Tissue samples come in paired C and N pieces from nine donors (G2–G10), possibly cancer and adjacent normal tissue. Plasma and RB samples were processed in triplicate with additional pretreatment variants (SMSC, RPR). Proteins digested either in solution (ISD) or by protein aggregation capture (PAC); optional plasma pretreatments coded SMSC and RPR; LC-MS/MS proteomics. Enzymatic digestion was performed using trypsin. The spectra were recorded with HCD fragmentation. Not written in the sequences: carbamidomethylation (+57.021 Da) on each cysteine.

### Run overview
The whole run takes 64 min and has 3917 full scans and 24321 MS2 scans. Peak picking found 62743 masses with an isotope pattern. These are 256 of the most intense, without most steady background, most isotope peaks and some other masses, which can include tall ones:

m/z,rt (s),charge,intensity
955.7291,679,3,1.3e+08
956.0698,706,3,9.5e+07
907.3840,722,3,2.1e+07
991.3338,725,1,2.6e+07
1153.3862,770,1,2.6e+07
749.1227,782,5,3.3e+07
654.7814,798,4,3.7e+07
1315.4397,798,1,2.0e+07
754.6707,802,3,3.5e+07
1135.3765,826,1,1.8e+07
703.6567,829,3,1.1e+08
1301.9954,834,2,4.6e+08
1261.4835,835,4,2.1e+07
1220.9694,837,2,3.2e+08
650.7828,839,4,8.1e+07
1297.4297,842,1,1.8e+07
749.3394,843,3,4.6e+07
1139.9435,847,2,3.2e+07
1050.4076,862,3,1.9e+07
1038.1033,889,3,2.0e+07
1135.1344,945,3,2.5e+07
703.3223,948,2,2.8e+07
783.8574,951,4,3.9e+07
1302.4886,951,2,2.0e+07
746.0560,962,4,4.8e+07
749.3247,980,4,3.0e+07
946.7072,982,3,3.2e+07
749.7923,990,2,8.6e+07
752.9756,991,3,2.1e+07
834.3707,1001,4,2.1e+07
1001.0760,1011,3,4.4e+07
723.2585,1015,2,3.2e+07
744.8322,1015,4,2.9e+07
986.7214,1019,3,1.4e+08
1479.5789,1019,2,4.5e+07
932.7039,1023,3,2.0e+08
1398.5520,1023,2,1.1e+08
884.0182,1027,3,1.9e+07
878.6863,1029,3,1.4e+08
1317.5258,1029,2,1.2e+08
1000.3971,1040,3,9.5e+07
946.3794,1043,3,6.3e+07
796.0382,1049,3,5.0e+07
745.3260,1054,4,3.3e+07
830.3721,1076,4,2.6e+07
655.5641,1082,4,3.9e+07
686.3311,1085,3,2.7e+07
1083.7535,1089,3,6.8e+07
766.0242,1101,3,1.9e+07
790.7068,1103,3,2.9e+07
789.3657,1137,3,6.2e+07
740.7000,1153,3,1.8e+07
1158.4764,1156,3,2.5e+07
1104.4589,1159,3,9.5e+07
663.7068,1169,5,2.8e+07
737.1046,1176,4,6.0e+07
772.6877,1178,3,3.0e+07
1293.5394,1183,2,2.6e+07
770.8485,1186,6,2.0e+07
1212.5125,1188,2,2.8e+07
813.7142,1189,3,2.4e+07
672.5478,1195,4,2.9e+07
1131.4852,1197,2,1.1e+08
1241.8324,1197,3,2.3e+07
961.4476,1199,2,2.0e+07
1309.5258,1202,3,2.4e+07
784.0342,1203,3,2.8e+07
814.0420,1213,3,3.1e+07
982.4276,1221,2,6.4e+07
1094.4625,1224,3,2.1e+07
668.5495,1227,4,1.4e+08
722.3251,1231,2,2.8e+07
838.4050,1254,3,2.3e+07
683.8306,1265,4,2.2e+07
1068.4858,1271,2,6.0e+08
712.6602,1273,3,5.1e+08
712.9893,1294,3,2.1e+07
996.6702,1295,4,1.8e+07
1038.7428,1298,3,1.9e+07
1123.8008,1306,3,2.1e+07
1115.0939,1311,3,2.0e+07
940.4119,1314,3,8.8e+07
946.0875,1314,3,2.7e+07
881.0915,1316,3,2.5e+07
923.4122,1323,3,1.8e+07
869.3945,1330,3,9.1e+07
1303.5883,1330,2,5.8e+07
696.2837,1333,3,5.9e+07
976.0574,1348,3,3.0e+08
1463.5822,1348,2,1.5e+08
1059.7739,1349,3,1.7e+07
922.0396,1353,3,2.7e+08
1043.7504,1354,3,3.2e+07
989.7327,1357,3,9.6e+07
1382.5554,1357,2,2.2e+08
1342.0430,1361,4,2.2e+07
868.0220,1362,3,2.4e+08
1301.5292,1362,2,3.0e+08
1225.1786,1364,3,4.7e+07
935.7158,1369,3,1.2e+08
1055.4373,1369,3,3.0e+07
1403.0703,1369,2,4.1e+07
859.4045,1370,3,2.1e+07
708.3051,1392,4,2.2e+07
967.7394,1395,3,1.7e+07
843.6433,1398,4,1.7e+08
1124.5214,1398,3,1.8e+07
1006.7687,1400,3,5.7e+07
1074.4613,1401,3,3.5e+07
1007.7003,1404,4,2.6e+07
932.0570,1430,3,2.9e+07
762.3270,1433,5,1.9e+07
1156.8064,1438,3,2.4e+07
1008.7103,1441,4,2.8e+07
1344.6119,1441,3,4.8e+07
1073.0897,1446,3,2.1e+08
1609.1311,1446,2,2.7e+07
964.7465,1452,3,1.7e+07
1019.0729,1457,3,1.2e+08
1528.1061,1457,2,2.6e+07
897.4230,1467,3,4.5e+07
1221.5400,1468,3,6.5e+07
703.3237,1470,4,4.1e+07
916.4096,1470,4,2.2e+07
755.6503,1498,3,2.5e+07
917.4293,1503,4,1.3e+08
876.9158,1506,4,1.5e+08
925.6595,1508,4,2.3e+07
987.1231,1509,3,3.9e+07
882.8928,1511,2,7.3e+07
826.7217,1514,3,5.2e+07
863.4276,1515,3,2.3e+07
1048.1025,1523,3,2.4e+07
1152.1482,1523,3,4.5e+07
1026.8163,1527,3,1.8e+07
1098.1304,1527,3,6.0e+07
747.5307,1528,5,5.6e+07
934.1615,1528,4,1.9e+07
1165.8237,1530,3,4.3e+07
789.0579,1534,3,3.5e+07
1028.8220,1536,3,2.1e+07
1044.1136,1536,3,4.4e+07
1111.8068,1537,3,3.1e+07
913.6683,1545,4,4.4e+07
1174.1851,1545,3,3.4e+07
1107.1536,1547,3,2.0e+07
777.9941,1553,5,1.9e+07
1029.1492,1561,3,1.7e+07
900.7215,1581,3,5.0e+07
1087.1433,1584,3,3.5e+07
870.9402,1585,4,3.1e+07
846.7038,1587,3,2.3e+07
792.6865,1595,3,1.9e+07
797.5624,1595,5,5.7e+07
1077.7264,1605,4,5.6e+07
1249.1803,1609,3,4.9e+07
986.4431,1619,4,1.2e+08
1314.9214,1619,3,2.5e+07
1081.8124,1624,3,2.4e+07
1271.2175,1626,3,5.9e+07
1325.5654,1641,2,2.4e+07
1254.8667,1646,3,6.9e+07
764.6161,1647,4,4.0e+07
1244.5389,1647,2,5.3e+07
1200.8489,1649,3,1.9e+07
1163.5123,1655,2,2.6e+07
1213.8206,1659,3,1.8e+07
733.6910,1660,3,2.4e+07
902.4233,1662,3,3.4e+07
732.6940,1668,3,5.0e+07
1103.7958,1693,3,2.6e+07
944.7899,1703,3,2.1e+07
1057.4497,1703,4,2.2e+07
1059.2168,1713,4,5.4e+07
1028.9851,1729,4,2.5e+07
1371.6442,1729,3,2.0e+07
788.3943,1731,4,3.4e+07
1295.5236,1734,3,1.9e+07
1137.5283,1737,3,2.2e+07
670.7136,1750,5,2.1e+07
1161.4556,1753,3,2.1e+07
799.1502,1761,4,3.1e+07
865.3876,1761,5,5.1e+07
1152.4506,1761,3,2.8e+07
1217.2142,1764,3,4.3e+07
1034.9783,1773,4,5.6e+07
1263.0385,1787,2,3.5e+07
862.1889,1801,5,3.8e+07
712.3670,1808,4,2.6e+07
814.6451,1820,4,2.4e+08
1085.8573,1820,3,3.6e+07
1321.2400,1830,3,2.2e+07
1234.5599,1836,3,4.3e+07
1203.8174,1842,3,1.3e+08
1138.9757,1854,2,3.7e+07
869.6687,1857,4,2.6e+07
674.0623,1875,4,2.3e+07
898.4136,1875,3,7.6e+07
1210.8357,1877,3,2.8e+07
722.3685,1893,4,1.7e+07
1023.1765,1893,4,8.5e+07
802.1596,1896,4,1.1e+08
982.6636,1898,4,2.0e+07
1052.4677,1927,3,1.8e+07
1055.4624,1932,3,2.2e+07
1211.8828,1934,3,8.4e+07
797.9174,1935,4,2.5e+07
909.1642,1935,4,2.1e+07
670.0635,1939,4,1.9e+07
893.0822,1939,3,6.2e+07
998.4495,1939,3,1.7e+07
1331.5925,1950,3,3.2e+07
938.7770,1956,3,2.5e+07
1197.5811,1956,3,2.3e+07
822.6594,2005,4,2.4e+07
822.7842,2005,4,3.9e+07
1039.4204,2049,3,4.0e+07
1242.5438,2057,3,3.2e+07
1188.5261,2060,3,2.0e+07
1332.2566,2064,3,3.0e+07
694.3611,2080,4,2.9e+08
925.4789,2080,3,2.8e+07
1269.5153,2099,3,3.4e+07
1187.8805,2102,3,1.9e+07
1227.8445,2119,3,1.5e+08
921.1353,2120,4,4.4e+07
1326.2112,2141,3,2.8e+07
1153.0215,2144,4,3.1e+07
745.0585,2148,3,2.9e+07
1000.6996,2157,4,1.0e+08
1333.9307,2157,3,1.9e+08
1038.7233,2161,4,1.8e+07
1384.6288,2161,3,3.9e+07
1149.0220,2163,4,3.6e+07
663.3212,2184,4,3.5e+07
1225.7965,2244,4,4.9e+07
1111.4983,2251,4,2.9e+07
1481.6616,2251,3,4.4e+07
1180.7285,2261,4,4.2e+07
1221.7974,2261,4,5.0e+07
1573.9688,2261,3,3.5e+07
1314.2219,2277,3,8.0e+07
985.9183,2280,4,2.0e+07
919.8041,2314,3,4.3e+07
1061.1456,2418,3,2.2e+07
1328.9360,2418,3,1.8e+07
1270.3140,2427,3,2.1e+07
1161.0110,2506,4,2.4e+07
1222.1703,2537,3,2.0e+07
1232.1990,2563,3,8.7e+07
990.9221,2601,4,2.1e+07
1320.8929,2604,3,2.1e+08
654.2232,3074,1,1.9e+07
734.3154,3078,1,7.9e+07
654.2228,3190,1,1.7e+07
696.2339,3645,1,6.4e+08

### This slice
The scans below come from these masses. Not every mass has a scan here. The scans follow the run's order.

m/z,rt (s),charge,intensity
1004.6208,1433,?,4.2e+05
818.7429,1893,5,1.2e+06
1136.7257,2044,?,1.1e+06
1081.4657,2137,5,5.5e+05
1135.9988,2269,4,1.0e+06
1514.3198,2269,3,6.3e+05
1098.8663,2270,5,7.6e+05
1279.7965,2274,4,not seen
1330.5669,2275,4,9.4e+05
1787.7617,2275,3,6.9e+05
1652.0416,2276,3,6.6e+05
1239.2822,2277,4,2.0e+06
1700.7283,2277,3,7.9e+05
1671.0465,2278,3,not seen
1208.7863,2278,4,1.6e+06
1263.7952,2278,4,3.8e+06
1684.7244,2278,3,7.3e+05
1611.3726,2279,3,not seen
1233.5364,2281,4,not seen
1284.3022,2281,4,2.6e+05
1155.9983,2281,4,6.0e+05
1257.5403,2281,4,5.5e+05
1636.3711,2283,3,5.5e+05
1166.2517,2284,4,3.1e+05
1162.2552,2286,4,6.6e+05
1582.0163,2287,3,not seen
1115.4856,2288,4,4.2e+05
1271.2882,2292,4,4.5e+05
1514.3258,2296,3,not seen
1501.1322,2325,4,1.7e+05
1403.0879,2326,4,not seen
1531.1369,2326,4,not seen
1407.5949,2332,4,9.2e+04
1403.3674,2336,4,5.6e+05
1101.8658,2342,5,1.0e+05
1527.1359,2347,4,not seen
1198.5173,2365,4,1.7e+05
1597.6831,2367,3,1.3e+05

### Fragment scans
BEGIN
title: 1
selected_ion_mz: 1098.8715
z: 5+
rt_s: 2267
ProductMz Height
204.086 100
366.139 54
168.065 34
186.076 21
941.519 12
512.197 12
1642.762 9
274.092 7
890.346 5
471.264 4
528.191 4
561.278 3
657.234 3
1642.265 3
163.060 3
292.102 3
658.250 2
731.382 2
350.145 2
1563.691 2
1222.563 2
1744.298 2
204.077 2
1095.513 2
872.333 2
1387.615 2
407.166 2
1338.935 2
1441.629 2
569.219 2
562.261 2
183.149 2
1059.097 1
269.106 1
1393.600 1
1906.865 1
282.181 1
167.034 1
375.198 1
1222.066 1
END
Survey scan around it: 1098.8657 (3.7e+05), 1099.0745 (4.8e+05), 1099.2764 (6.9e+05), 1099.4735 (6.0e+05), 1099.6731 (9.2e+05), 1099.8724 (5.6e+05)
Assignment: unknown

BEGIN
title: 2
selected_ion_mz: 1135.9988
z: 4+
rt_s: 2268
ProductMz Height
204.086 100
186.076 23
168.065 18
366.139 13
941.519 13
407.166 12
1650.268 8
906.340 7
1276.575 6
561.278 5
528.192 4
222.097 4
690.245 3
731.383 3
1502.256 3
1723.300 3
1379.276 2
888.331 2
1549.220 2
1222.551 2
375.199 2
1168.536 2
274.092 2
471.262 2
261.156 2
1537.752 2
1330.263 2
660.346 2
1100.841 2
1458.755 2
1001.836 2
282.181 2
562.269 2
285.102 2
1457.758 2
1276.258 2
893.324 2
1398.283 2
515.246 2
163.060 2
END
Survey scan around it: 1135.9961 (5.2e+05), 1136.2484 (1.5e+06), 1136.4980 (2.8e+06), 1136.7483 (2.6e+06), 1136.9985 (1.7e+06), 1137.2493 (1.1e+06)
Assignment: M[Oxidation]HYDQSQPPYYN[Glycan:HexNAc4Hex3Fuc1]VTAMNVPIAVWNGGK [90%]
What each peak is:
168.065 HexNAc-2H2O oxonium
186.076 HexNAc-H2O oxonium
204.086 HexNAc oxonium
261.156 y3+
282.181 int PIA
285.102 b2+
366.139 HexHexNAc oxonium
375.199 y4+
471.262 y9++
528.192 Hex2HexNAc oxonium
561.278 y5+
660.346 y6+
731.383 y7+
888.331 b7-H2O+
906.340 b7+
941.519 y9+
1330.263 Y5+++
1457.758 y14+
1458.755 y14+ iso1
1650.268 Y1++
1723.300 Y1+Fuc++

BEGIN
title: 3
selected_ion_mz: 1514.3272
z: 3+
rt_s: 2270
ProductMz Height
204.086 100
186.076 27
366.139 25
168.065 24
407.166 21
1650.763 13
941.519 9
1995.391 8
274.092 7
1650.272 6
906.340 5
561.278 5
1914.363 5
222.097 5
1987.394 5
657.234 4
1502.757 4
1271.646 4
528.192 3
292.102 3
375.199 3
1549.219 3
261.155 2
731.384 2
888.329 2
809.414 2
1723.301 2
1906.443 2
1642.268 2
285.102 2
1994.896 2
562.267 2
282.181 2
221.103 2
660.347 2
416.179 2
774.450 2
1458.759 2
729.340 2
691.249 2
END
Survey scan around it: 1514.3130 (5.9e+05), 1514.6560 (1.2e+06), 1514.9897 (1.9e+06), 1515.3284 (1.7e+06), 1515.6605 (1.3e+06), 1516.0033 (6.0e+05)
Assignment: M[Oxidation]HYDQSQPPYYNVTAMNVPIAVWNGGK with an N-glycan of about 1445 Da, composition not settled [90%]
What each peak is:
168.065 HexNAc-2H2O oxonium
186.076 HexNAc-H2O oxonium
204.086 HexNAc oxonium
221.103 b2-CH4SO+
261.155 y3+
282.181 int PIA
285.102 b2+
366.139 HexHexNAc oxonium
375.199 y4+
528.192 Hex2HexNAc oxonium
561.278 y5+
660.347 y6+
691.249 b5+
731.384 y7+
888.329 b7-H2O+
906.340 b7+
941.519 y9+
1650.272 Y1++
1650.763 Y1++ iso1
1723.301 Y1+Fuc++

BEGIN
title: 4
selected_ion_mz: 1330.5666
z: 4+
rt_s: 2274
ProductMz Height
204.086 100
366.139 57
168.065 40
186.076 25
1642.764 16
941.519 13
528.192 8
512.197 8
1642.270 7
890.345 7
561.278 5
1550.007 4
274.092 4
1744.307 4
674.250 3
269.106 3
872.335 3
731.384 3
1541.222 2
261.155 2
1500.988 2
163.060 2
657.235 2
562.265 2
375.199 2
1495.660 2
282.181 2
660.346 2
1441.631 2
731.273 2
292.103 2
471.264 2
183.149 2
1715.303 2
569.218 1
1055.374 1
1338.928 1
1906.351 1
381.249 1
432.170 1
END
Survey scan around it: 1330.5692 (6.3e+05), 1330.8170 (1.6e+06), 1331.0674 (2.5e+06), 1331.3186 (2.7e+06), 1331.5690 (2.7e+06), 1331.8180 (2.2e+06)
Assignment: MHYDQSQPPYYNVTAMNVPIAVWNGGK, glycosylated (about 2239 Da of glycan, composition uncertain) [90%]
What each peak is:
168.065 HexNAc-2H2O oxonium
186.076 HexNAc-H2O oxonium
204.086 HexNAc oxonium
261.155 y3+
269.106 b2+
282.181 int PIA
366.139 HexHexNAc oxonium
375.199 y4+
381.249 int VPIA
432.170 b3+
471.264 y9++
512.197 HexHexNAcFuc oxonium
528.192 Hex2HexNAc oxonium
561.278 y5+
660.346 y6+
731.384 y7+
872.335 b7-H2O+
890.345 b7+
941.519 y9+
1642.270 Y1++
1642.764 Y1++ iso1
1715.303 Y1+Fuc++

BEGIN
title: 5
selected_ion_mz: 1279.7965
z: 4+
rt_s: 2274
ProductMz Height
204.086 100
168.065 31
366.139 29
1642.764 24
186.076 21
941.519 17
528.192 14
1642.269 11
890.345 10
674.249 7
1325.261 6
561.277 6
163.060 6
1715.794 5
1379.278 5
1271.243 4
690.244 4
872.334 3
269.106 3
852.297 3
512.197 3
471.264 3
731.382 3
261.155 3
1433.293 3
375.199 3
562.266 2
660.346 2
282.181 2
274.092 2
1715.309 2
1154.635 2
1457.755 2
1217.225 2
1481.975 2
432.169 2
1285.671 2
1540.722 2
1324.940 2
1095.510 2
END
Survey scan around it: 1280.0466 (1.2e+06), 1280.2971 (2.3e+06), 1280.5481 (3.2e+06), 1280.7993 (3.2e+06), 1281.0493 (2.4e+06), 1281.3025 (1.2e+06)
Assignment: unidentified

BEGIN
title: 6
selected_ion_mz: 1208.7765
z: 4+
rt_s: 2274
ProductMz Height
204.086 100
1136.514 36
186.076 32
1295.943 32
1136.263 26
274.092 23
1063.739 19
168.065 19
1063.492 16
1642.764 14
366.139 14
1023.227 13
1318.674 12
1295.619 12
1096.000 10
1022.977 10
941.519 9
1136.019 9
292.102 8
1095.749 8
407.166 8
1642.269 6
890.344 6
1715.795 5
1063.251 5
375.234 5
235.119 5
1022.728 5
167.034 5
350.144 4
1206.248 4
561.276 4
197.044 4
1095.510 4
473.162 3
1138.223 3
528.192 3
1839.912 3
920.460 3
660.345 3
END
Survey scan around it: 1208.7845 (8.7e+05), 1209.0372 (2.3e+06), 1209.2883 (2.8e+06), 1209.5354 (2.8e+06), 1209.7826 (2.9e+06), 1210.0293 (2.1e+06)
Assignment: no peptide assigned

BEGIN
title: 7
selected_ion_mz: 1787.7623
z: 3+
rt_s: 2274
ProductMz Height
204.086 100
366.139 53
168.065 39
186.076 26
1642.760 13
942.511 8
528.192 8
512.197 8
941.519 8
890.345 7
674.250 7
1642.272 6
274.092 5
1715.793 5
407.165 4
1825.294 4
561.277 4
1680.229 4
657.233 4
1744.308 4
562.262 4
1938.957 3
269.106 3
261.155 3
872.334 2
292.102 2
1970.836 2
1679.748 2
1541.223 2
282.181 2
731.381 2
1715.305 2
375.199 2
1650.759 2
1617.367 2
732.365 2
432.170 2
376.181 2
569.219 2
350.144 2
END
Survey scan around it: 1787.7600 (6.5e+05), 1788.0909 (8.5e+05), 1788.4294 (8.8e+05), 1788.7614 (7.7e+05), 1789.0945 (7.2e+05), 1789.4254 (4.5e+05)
Assignment: MHYDQSQPPYYNVTAMNVPIAVWNGGK plus an N-glycan near 2280 Da; its composition is open, taking the precursor as the M+1 isotope peak [90%]
What each peak is:
168.065 HexNAc-2H2O oxonium
186.076 HexNAc-H2O oxonium
204.086 HexNAc oxonium
261.155 y3+
269.106 b2+
282.181 int PIA
366.139 HexHexNAc oxonium
375.199 y4+
432.170 b3+
512.197 HexHexNAcFuc oxonium
528.192 Hex2HexNAc oxonium
561.277 y5+
731.381 y7+
872.334 b7-H2O+
890.345 b7+
941.519 y9+
1642.272 Y1++
1642.760 Y1++ iso1
1715.305 Y1+Fuc++
1715.793 Y1+Fuc++ iso1

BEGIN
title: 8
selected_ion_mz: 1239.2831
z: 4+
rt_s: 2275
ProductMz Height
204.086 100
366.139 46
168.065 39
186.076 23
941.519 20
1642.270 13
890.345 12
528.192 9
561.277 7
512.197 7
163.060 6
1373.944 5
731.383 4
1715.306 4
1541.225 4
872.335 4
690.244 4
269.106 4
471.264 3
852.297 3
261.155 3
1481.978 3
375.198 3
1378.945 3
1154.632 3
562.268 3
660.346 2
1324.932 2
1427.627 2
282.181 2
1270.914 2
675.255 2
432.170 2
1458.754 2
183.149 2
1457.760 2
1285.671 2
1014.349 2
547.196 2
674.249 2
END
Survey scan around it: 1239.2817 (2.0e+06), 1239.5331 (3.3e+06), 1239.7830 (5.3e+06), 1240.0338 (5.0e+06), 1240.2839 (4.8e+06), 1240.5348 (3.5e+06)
Assignment: MHYDQSQPPYYNVTAMNVPIAVWNGGK plus an N-glycan near 1874 Da; its composition is open [90%]
What each peak is:
168.065 HexNAc-2H2O oxonium
186.076 HexNAc-H2O oxonium
204.086 HexNAc oxonium
261.155 y3+
269.106 b2+
282.181 int PIA
366.139 HexHexNAc oxonium
375.198 y4+
432.170 b3+
471.264 y9++
512.197 HexHexNAcFuc oxonium
528.192 Hex2HexNAc oxonium
547.196 b4+
561.277 y5+
660.346 y6+
675.255 b5+
731.383 y7+
872.335 b7-H2O+
890.345 b7+
941.519 y9+
1154.632 y11+
1270.914 Y4+++
1285.671 y12+
1324.932 Y5+++
1457.760 y14+
1458.754 y14+ iso1
1642.270 Y1++

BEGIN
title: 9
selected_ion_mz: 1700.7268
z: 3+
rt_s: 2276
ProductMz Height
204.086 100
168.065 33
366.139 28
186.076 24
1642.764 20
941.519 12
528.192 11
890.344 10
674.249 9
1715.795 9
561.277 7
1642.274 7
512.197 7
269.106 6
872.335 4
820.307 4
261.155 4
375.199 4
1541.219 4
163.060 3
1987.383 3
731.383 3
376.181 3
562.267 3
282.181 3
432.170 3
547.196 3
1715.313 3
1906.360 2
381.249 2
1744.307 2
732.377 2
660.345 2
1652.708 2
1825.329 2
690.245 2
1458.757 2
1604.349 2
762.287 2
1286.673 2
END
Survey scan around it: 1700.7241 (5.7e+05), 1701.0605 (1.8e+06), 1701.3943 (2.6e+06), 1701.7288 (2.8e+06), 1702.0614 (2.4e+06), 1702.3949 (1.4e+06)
Assignment: not identified

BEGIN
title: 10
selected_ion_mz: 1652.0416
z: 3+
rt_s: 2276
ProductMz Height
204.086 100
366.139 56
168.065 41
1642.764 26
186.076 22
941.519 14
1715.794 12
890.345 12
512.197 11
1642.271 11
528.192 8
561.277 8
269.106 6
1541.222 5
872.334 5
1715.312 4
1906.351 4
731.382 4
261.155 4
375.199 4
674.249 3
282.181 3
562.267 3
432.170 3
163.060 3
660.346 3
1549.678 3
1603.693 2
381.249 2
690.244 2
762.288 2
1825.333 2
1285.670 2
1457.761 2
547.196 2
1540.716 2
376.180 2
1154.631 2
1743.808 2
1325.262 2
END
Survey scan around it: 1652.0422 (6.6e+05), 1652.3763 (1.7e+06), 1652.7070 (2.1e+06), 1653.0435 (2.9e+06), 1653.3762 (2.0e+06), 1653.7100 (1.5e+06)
Assignment: MHYDQSQPPYYNVTAMNVPIAVWNGGK plus an N-glycan near 1874 Da; its composition is open [90%]
What each peak is:
168.065 HexNAc-2H2O oxonium
186.076 HexNAc-H2O oxonium
204.086 HexNAc oxonium
261.155 y3+
269.106 b2+
282.181 int PIA
366.139 HexHexNAc oxonium
375.199 y4+
381.249 int VPIA
432.170 b3+
512.197 HexHexNAcFuc oxonium
528.192 Hex2HexNAc oxonium
547.196 b4+
561.277 y5+
660.346 y6+
731.382 y7+
762.288 b6+
872.334 b7-H2O+
890.345 b7+
941.519 y9+
1154.631 y11+
1285.670 y12+
1457.761 y14+
1540.716 Y0++
1541.222 Y0++ iso1
1642.271 Y1++
1642.764 Y1++ iso1
1743.808 Y2++

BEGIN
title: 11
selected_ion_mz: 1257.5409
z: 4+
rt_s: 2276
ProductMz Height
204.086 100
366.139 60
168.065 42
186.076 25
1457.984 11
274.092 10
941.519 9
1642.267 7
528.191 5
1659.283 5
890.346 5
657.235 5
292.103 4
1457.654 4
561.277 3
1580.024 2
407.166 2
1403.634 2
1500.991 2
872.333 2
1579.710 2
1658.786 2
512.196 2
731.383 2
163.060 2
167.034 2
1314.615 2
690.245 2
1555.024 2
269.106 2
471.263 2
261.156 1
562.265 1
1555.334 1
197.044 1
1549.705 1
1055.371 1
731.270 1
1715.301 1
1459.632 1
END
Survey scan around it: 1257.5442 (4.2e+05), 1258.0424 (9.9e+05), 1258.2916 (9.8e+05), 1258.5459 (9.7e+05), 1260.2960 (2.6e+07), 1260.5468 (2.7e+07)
Assignment: unassigned

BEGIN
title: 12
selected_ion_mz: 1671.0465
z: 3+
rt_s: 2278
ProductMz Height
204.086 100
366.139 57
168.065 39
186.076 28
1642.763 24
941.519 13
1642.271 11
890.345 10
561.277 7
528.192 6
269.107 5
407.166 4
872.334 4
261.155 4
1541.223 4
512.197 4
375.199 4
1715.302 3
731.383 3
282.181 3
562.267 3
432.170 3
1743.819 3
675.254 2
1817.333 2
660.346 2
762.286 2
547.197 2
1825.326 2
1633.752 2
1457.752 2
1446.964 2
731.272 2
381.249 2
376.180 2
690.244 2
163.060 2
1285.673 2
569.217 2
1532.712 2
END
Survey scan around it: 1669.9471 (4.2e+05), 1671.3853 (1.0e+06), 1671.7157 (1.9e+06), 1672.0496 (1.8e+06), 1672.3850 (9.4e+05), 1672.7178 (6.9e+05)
Assignment: MHYDQSQPPYYN[Glycan:HexNAc4Hex6Fuc1]VTAMNVPIAVWNGGK [90%]
What each peak is:
168.065 HexNAc-2H2O oxonium
186.076 HexNAc-H2O oxonium
204.086 HexNAc oxonium
261.155 y3+
269.107 b2+
282.181 int PIA
366.139 HexHexNAc oxonium
375.199 y4+
381.249 int VPIA
432.170 b3+
512.197 HexHexNAcFuc oxonium
528.192 Hex2HexNAc oxonium
547.197 b4+
561.277 y5+
660.346 y6+
675.254 b5+
731.383 y7+
762.286 b6+
872.334 b7-H2O+
890.345 b7+
941.519 y9+
1285.673 y12+
1457.752 y14+
1642.271 Y1++
1642.763 Y1++ iso1
1715.302 Y1+Fuc++

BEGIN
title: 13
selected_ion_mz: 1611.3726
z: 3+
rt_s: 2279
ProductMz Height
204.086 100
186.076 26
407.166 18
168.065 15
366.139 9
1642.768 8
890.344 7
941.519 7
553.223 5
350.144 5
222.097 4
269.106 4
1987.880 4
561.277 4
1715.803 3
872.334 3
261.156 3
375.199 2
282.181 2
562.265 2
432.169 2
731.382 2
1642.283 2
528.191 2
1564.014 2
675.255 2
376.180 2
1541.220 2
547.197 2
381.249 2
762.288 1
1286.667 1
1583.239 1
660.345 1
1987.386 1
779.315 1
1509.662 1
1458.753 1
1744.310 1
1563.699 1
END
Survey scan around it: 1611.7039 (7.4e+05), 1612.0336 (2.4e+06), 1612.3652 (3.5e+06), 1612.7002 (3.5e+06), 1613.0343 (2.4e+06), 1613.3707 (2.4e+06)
Assignment: not identified

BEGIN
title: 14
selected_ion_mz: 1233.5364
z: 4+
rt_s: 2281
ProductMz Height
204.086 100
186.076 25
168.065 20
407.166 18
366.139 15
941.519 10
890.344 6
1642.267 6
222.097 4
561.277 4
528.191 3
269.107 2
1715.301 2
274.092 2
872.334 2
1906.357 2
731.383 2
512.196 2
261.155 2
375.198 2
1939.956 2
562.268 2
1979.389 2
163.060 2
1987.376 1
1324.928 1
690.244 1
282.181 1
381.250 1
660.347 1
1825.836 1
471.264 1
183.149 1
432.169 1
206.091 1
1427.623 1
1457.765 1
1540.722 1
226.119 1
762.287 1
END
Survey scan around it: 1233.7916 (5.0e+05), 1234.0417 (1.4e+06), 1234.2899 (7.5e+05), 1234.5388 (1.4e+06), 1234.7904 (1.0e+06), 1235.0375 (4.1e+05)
Assignment: MHYDQSQPPYYN[Glycan:HexNAc6Hex3Fuc1]VTAMNVPIAVWNGGK [90%]
What each peak is:
168.065 HexNAc-2H2O oxonium
186.076 HexNAc-H2O oxonium
204.086 HexNAc oxonium
226.119 int QP
261.155 y3+
269.107 b2+
282.181 int PIA
366.139 HexHexNAc oxonium
375.198 y4+
381.250 int VPIA
432.169 b3+
471.264 y9++
512.196 HexHexNAcFuc oxonium
528.191 Hex2HexNAc oxonium
561.277 y5+
660.347 y6+
731.383 y7+
762.287 b6+
872.334 b7-H2O+
890.344 b7+
941.519 y9+
1324.928 Y5+++
1457.765 y14+
1540.722 Y0++
1642.267 Y1++
1715.301 Y1+Fuc++

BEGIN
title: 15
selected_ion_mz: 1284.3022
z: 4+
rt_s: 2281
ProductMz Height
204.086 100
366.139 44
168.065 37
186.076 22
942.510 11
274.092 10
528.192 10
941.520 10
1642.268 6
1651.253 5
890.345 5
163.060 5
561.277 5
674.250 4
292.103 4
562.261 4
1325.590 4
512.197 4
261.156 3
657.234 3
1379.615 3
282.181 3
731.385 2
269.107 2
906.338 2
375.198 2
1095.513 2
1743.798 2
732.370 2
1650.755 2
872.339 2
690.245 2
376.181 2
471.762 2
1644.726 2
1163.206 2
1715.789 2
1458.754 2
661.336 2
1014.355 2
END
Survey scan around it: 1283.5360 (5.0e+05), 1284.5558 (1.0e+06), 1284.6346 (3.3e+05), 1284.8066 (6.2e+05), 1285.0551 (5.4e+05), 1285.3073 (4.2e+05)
Assignment: MHYDQSQPPYYNVTAMNVPIAVWNGGK carrying about 2054 Da of N-glycan of unsettled composition [90%]
What each peak is:
168.065 HexNAc-2H2O oxonium
186.076 HexNAc-H2O oxonium
204.086 HexNAc oxonium
261.156 y3+
269.107 b2+
282.181 int PIA
366.139 HexHexNAc oxonium
375.198 y4+
512.197 HexHexNAcFuc oxonium
528.192 Hex2HexNAc oxonium
561.277 y5+
731.385 y7+
872.339 b7-H2O+
890.345 b7+
941.520 y9+
1642.268 Y1++
1743.798 Y2++

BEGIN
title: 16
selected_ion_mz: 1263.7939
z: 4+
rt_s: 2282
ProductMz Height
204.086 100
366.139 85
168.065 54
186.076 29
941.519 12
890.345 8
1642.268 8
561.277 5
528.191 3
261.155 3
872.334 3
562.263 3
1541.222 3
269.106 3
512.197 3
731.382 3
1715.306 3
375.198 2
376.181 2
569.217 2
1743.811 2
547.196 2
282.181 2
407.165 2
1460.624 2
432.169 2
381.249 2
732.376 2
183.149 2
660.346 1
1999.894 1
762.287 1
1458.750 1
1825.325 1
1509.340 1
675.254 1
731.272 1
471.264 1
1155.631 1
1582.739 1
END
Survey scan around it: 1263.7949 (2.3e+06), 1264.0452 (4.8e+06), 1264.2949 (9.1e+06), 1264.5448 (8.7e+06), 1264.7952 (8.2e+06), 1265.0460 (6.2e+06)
Assignment: MHYDQSQPPYYN[Glycan:HexNAc5Hex5Fuc1]VTAMNVPIAVWNGGK [90%]
What each peak is:
168.065 HexNAc-2H2O oxonium
186.076 HexNAc-H2O oxonium
204.086 HexNAc oxonium
261.155 y3+
269.106 b2+
282.181 int PIA
366.139 HexHexNAc oxonium
375.198 y4+
381.249 int VPIA
432.169 b3+
471.264 y9++
512.197 HexHexNAcFuc oxonium
528.191 Hex2HexNAc oxonium
547.196 b4+
561.277 y5+
660.346 y6+
675.254 b5+
731.382 y7+
762.287 b6+
872.334 b7-H2O+
890.345 b7+
941.519 y9+
1642.268 Y1++
1743.811 Y2++

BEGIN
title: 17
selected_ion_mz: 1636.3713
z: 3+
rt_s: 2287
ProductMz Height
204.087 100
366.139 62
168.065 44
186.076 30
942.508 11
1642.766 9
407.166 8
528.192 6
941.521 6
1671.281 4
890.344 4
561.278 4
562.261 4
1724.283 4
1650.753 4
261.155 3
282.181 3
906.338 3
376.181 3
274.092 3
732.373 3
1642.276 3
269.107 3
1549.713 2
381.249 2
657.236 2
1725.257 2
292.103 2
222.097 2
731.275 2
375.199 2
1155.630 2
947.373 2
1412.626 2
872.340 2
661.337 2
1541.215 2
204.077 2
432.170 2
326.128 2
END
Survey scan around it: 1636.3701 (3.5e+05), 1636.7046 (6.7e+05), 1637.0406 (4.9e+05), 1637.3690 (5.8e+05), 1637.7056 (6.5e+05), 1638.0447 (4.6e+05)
Assignment: none found

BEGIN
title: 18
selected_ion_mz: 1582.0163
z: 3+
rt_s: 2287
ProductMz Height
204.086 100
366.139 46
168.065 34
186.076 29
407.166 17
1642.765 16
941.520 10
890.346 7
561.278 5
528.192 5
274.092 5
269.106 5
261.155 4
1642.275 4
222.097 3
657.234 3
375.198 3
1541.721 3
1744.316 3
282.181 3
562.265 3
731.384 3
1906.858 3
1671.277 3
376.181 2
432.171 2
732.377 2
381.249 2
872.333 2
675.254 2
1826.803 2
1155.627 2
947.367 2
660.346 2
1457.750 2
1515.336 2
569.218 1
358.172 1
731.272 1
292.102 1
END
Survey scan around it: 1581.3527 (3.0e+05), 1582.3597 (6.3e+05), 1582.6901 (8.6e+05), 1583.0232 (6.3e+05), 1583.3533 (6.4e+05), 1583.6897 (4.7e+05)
Assignment: no confident match

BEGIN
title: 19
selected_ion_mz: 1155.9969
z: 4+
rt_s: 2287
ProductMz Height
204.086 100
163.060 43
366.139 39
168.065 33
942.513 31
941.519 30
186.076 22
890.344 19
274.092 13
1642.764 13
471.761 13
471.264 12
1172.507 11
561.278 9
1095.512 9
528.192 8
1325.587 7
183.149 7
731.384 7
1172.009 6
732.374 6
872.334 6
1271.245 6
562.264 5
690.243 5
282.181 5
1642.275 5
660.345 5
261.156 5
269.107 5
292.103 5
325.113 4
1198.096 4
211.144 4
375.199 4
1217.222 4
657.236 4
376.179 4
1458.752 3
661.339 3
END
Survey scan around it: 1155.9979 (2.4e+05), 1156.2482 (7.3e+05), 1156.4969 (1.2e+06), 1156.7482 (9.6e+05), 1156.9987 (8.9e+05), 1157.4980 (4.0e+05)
Assignment: unassigned

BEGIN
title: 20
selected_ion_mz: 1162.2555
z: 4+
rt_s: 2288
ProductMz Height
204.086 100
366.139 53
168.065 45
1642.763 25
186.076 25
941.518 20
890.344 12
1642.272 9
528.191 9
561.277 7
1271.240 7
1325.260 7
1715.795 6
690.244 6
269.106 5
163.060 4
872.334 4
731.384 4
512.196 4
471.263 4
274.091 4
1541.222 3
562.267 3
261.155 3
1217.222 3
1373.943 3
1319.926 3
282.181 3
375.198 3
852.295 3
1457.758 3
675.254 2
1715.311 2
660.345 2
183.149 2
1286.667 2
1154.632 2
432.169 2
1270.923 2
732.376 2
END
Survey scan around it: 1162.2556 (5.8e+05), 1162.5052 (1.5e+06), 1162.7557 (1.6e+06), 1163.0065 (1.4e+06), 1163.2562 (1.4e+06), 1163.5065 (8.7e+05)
Assignment: none found

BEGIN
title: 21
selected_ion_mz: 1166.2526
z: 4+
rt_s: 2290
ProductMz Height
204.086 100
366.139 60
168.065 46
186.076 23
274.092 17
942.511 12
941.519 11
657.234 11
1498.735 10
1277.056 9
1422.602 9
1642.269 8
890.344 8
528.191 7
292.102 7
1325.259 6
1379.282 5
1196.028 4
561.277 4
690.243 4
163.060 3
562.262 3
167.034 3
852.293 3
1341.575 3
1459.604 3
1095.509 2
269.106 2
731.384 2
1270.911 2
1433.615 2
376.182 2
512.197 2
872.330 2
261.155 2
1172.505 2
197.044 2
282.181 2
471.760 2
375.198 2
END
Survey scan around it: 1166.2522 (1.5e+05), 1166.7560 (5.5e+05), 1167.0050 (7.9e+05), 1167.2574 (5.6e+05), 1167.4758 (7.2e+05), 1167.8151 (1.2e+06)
Assignment: MHYDQSQPPYYNVTAMNVPIAVWNGGK, glycosylated (about 1582 Da of glycan, composition uncertain) [90%]
What each peak is:
168.065 HexNAc-2H2O oxonium
186.076 HexNAc-H2O oxonium
204.086 HexNAc oxonium
261.155 y3+
269.106 b2+
282.181 int PIA
366.139 HexHexNAc oxonium
375.198 y4+
528.191 Hex2HexNAc oxonium
561.277 y5+
731.384 y7+
872.330 b7-H2O+
890.344 b7+
941.519 y9+
1270.911 Y4+++
1642.269 Y1++

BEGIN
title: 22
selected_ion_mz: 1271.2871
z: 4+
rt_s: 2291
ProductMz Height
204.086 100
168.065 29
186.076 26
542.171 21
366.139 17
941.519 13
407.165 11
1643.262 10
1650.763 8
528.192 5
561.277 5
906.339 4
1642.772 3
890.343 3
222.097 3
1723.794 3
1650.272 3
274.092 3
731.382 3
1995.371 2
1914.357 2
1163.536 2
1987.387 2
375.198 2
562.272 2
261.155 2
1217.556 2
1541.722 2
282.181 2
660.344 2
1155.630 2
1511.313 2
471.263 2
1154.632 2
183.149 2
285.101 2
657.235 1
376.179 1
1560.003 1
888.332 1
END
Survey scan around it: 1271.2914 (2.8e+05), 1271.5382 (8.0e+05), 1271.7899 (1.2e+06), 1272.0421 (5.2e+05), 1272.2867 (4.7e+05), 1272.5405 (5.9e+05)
Assignment: not identified

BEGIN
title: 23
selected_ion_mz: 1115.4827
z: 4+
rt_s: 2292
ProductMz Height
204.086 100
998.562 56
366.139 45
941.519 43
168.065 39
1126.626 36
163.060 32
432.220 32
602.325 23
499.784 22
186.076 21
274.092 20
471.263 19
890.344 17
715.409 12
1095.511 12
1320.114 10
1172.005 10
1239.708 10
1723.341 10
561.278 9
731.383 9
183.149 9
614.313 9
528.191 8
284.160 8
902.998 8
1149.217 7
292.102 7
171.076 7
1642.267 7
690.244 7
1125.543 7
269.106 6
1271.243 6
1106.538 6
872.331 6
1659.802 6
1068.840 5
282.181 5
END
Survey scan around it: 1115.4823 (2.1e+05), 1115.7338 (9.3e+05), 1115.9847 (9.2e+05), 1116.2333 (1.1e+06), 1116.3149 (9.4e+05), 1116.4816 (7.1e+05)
Assignment: unidentified

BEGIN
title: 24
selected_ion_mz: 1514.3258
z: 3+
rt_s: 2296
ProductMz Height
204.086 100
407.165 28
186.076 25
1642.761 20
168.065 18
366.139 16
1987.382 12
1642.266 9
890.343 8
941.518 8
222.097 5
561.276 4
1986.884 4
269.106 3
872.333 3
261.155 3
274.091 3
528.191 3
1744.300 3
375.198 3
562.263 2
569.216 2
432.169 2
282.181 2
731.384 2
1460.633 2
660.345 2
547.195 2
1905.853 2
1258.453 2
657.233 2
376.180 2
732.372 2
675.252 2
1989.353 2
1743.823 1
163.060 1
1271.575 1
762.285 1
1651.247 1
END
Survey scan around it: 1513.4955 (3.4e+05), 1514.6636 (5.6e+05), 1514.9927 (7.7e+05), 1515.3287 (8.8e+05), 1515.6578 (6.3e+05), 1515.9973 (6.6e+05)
Assignment: MHYDQSQPPYYNVTAMNVPIAVWNGGK carrying about 1461 Da of N-glycan of unsettled composition [90%]
What each peak is:
168.065 HexNAc-2H2O oxonium
186.076 HexNAc-H2O oxonium
204.086 HexNAc oxonium
261.155 y3+
269.106 b2+
282.181 int PIA
366.139 HexHexNAc oxonium
375.198 y4+
432.169 b3+
528.191 Hex2HexNAc oxonium
547.195 b4+
561.276 y5+
660.345 y6+
675.252 b5+
731.384 y7+
762.285 b6+
872.333 b7-H2O+
890.343 b7+
941.518 y9+
1642.266 Y1++
1642.761 Y1++ iso1
1905.853 Y4++
1986.884 Y5++
1987.382 Y5++ iso1

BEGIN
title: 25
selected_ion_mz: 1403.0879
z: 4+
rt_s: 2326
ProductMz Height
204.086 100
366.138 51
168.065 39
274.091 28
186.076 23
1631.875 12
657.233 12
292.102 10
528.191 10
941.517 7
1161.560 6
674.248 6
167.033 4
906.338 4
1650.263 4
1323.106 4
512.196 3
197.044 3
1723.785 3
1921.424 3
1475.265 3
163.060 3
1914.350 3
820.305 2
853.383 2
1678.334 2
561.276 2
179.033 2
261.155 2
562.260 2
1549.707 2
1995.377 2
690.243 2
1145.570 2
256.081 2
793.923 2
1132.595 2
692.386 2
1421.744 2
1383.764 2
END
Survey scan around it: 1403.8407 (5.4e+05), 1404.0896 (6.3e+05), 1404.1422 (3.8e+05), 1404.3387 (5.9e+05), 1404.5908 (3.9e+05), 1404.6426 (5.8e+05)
Assignment: no confident match

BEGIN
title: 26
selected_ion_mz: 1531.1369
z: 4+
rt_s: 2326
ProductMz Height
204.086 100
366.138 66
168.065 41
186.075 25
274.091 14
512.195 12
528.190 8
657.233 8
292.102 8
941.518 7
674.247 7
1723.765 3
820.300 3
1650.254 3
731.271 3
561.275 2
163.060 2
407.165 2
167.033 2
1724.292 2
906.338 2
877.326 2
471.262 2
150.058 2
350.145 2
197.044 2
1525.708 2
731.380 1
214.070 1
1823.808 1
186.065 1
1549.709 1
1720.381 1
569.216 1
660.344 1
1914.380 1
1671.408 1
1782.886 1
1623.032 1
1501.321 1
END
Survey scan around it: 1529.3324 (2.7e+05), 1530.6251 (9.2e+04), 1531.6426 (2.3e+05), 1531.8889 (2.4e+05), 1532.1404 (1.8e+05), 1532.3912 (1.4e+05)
Assignment: unknown

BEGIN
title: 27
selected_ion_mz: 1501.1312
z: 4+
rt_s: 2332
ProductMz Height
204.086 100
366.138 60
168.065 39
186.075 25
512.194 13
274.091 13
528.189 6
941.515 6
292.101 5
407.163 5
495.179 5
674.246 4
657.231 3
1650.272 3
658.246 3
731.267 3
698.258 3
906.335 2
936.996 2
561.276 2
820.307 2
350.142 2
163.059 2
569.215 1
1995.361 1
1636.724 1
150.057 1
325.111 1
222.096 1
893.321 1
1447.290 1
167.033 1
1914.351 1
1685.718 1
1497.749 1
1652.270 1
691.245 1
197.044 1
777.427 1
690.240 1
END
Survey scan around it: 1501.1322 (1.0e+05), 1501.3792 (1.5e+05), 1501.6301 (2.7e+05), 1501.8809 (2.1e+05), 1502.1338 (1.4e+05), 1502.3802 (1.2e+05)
Assignment: no reliable match

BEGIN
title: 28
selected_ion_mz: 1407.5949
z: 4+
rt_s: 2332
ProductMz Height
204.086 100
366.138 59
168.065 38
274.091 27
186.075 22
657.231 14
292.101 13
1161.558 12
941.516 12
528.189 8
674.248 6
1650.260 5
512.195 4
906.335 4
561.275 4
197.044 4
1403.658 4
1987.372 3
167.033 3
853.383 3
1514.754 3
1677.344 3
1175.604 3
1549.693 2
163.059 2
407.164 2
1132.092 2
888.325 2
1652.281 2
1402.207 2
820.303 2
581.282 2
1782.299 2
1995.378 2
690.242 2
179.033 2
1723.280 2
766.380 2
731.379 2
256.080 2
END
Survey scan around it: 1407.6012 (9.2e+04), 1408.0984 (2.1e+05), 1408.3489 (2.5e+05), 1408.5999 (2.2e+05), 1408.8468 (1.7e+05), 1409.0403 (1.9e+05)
Assignment: no peptide assigned

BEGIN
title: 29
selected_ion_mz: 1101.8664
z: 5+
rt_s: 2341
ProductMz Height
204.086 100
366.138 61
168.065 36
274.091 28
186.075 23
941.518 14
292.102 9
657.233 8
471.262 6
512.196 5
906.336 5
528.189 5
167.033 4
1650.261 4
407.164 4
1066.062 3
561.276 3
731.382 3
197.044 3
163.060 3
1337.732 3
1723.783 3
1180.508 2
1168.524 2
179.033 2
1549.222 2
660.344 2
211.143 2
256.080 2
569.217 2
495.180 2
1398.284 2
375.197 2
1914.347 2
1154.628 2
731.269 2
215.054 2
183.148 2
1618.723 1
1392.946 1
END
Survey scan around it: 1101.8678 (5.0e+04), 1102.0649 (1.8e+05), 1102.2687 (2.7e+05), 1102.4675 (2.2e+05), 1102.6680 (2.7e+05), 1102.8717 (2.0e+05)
Assignment: no peptide assigned

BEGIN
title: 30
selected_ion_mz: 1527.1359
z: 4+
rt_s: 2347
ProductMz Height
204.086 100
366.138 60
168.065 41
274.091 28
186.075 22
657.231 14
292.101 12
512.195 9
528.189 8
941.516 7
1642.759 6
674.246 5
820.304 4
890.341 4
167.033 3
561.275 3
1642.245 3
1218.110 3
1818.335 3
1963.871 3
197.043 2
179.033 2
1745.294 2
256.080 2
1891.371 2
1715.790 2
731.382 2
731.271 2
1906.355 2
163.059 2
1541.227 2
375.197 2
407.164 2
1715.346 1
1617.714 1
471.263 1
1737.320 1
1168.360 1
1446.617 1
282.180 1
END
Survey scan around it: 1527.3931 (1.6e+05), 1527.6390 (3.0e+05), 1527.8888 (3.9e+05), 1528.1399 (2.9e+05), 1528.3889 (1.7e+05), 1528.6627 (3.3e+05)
Assignment: none found

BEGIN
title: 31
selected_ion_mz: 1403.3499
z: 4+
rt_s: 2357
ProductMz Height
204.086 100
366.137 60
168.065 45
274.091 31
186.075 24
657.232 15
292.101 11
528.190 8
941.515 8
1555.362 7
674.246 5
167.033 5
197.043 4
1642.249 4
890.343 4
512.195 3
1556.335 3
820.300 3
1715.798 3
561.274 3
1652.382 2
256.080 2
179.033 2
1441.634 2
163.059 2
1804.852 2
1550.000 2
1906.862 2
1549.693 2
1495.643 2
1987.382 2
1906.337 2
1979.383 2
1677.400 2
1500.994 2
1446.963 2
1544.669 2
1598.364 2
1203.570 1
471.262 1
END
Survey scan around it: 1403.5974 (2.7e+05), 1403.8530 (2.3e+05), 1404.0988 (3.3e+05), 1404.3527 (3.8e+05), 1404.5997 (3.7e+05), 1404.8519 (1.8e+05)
Assignment: unidentified

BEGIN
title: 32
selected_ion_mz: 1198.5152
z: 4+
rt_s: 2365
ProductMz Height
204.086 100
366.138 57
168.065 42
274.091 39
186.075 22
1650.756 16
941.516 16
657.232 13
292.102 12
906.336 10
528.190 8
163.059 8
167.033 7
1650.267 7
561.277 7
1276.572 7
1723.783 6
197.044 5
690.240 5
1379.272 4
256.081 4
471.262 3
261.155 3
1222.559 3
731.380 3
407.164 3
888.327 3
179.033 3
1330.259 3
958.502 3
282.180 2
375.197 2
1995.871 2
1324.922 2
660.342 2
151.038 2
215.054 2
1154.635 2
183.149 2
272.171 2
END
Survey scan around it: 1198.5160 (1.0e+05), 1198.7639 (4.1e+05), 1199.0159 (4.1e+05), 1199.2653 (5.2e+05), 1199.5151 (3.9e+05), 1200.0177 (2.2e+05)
Assignment: M[Oxidation]HYDQSQPPYYN[Glycan:HexNAc3Hex4Fuc1NeuAc1]VTAMNVPIAVWNGGK [90%]
What each peak is:
168.065 HexNAc-2H2O oxonium
186.075 HexNAc-H2O oxonium
204.086 HexNAc oxonium
261.155 y3+
274.091 NeuAc-H2O oxonium
282.180 int PIA
292.102 NeuAc oxonium
366.138 HexHexNAc oxonium
375.197 y4+
471.262 y9++
528.190 Hex2HexNAc oxonium
561.277 y5+
657.232 HexHexNAcNeuAc oxonium
660.342 y6+
731.380 y7+
888.327 b7-H2O+
906.336 b7+
941.516 y9+
1154.635 y11+
1330.259 Y5+++
1650.267 Y1++
1650.756 Y1++ iso1

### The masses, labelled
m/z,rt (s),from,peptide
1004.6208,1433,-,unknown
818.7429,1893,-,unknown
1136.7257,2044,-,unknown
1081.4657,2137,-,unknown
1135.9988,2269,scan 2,M[Oxidation]HYDQSQPPYYN[Glycan:HexNAc4Hex3Fuc1]VTAMNVPIAVWNGGK
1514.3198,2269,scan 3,"M[Oxidation]HYDQSQPPYYNVTAMNVPIAVWNGGK, glycosylated (about 1445 Da of glycan, composition uncertain)"
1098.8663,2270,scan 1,unknown
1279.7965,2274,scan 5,unknown
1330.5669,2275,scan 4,"MHYDQSQPPYYNVTAMNVPIAVWNGGK with an N-glycan of about 2239 Da, composition not settled"
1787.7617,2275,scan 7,"MHYDQSQPPYYNVTAMNVPIAVWNGGK, glycosylated (about 2280 Da of glycan, composition uncertain), taking the precursor as the M+1 isotope peak"
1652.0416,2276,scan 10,MHYDQSQPPYYNVTAMNVPIAVWNGGK carrying about 1874 Da of N-glycan of unsettled composition
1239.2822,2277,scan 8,"MHYDQSQPPYYNVTAMNVPIAVWNGGK, glycosylated (about 1874 Da of glycan, composition uncertain)"
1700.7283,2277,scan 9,unknown
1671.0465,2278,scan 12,MHYDQSQPPYYN[Glycan:HexNAc4Hex6Fuc1]VTAMNVPIAVWNGGK
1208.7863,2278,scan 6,unknown
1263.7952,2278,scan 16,MHYDQSQPPYYN[Glycan:HexNAc5Hex5Fuc1]VTAMNVPIAVWNGGK
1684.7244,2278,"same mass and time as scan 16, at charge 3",MHYDQSQPPYYN[Glycan:HexNAc5Hex5Fuc1]VTAMNVPIAVWNGGK
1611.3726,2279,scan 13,unknown
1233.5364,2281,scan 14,MHYDQSQPPYYN[Glycan:HexNAc6Hex3Fuc1]VTAMNVPIAVWNGGK
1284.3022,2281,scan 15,"MHYDQSQPPYYNVTAMNVPIAVWNGGK, glycosylated (about 2054 Da of glycan, composition uncertain)"
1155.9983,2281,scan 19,unknown
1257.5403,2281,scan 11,unknown
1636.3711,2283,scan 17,unknown
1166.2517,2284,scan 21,"MHYDQSQPPYYNVTAMNVPIAVWNGGK, glycosylated (about 1582 Da of glycan, composition uncertain)"
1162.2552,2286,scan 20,unknown
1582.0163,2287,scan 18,unknown
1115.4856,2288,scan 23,unknown
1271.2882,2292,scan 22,unknown
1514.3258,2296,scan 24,"MHYDQSQPPYYNVTAMNVPIAVWNGGK, glycosylated (about 1461 Da of glycan, composition uncertain)"
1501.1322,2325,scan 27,unknown
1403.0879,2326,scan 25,unknown
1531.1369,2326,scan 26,unknown
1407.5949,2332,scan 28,unknown
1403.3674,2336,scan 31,unknown
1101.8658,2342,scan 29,unknown
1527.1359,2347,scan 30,unknown
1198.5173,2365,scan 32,M[Oxidation]HYDQSQPPYYN[Glycan:HexNAc3Hex4Fuc1NeuAc1]VTAMNVPIAVWNGGK
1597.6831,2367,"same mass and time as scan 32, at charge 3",M[Oxidation]HYDQSQPPYYN[Glycan:HexNAc3Hex4Fuc1NeuAc1]VTAMNVPIAVWNGGK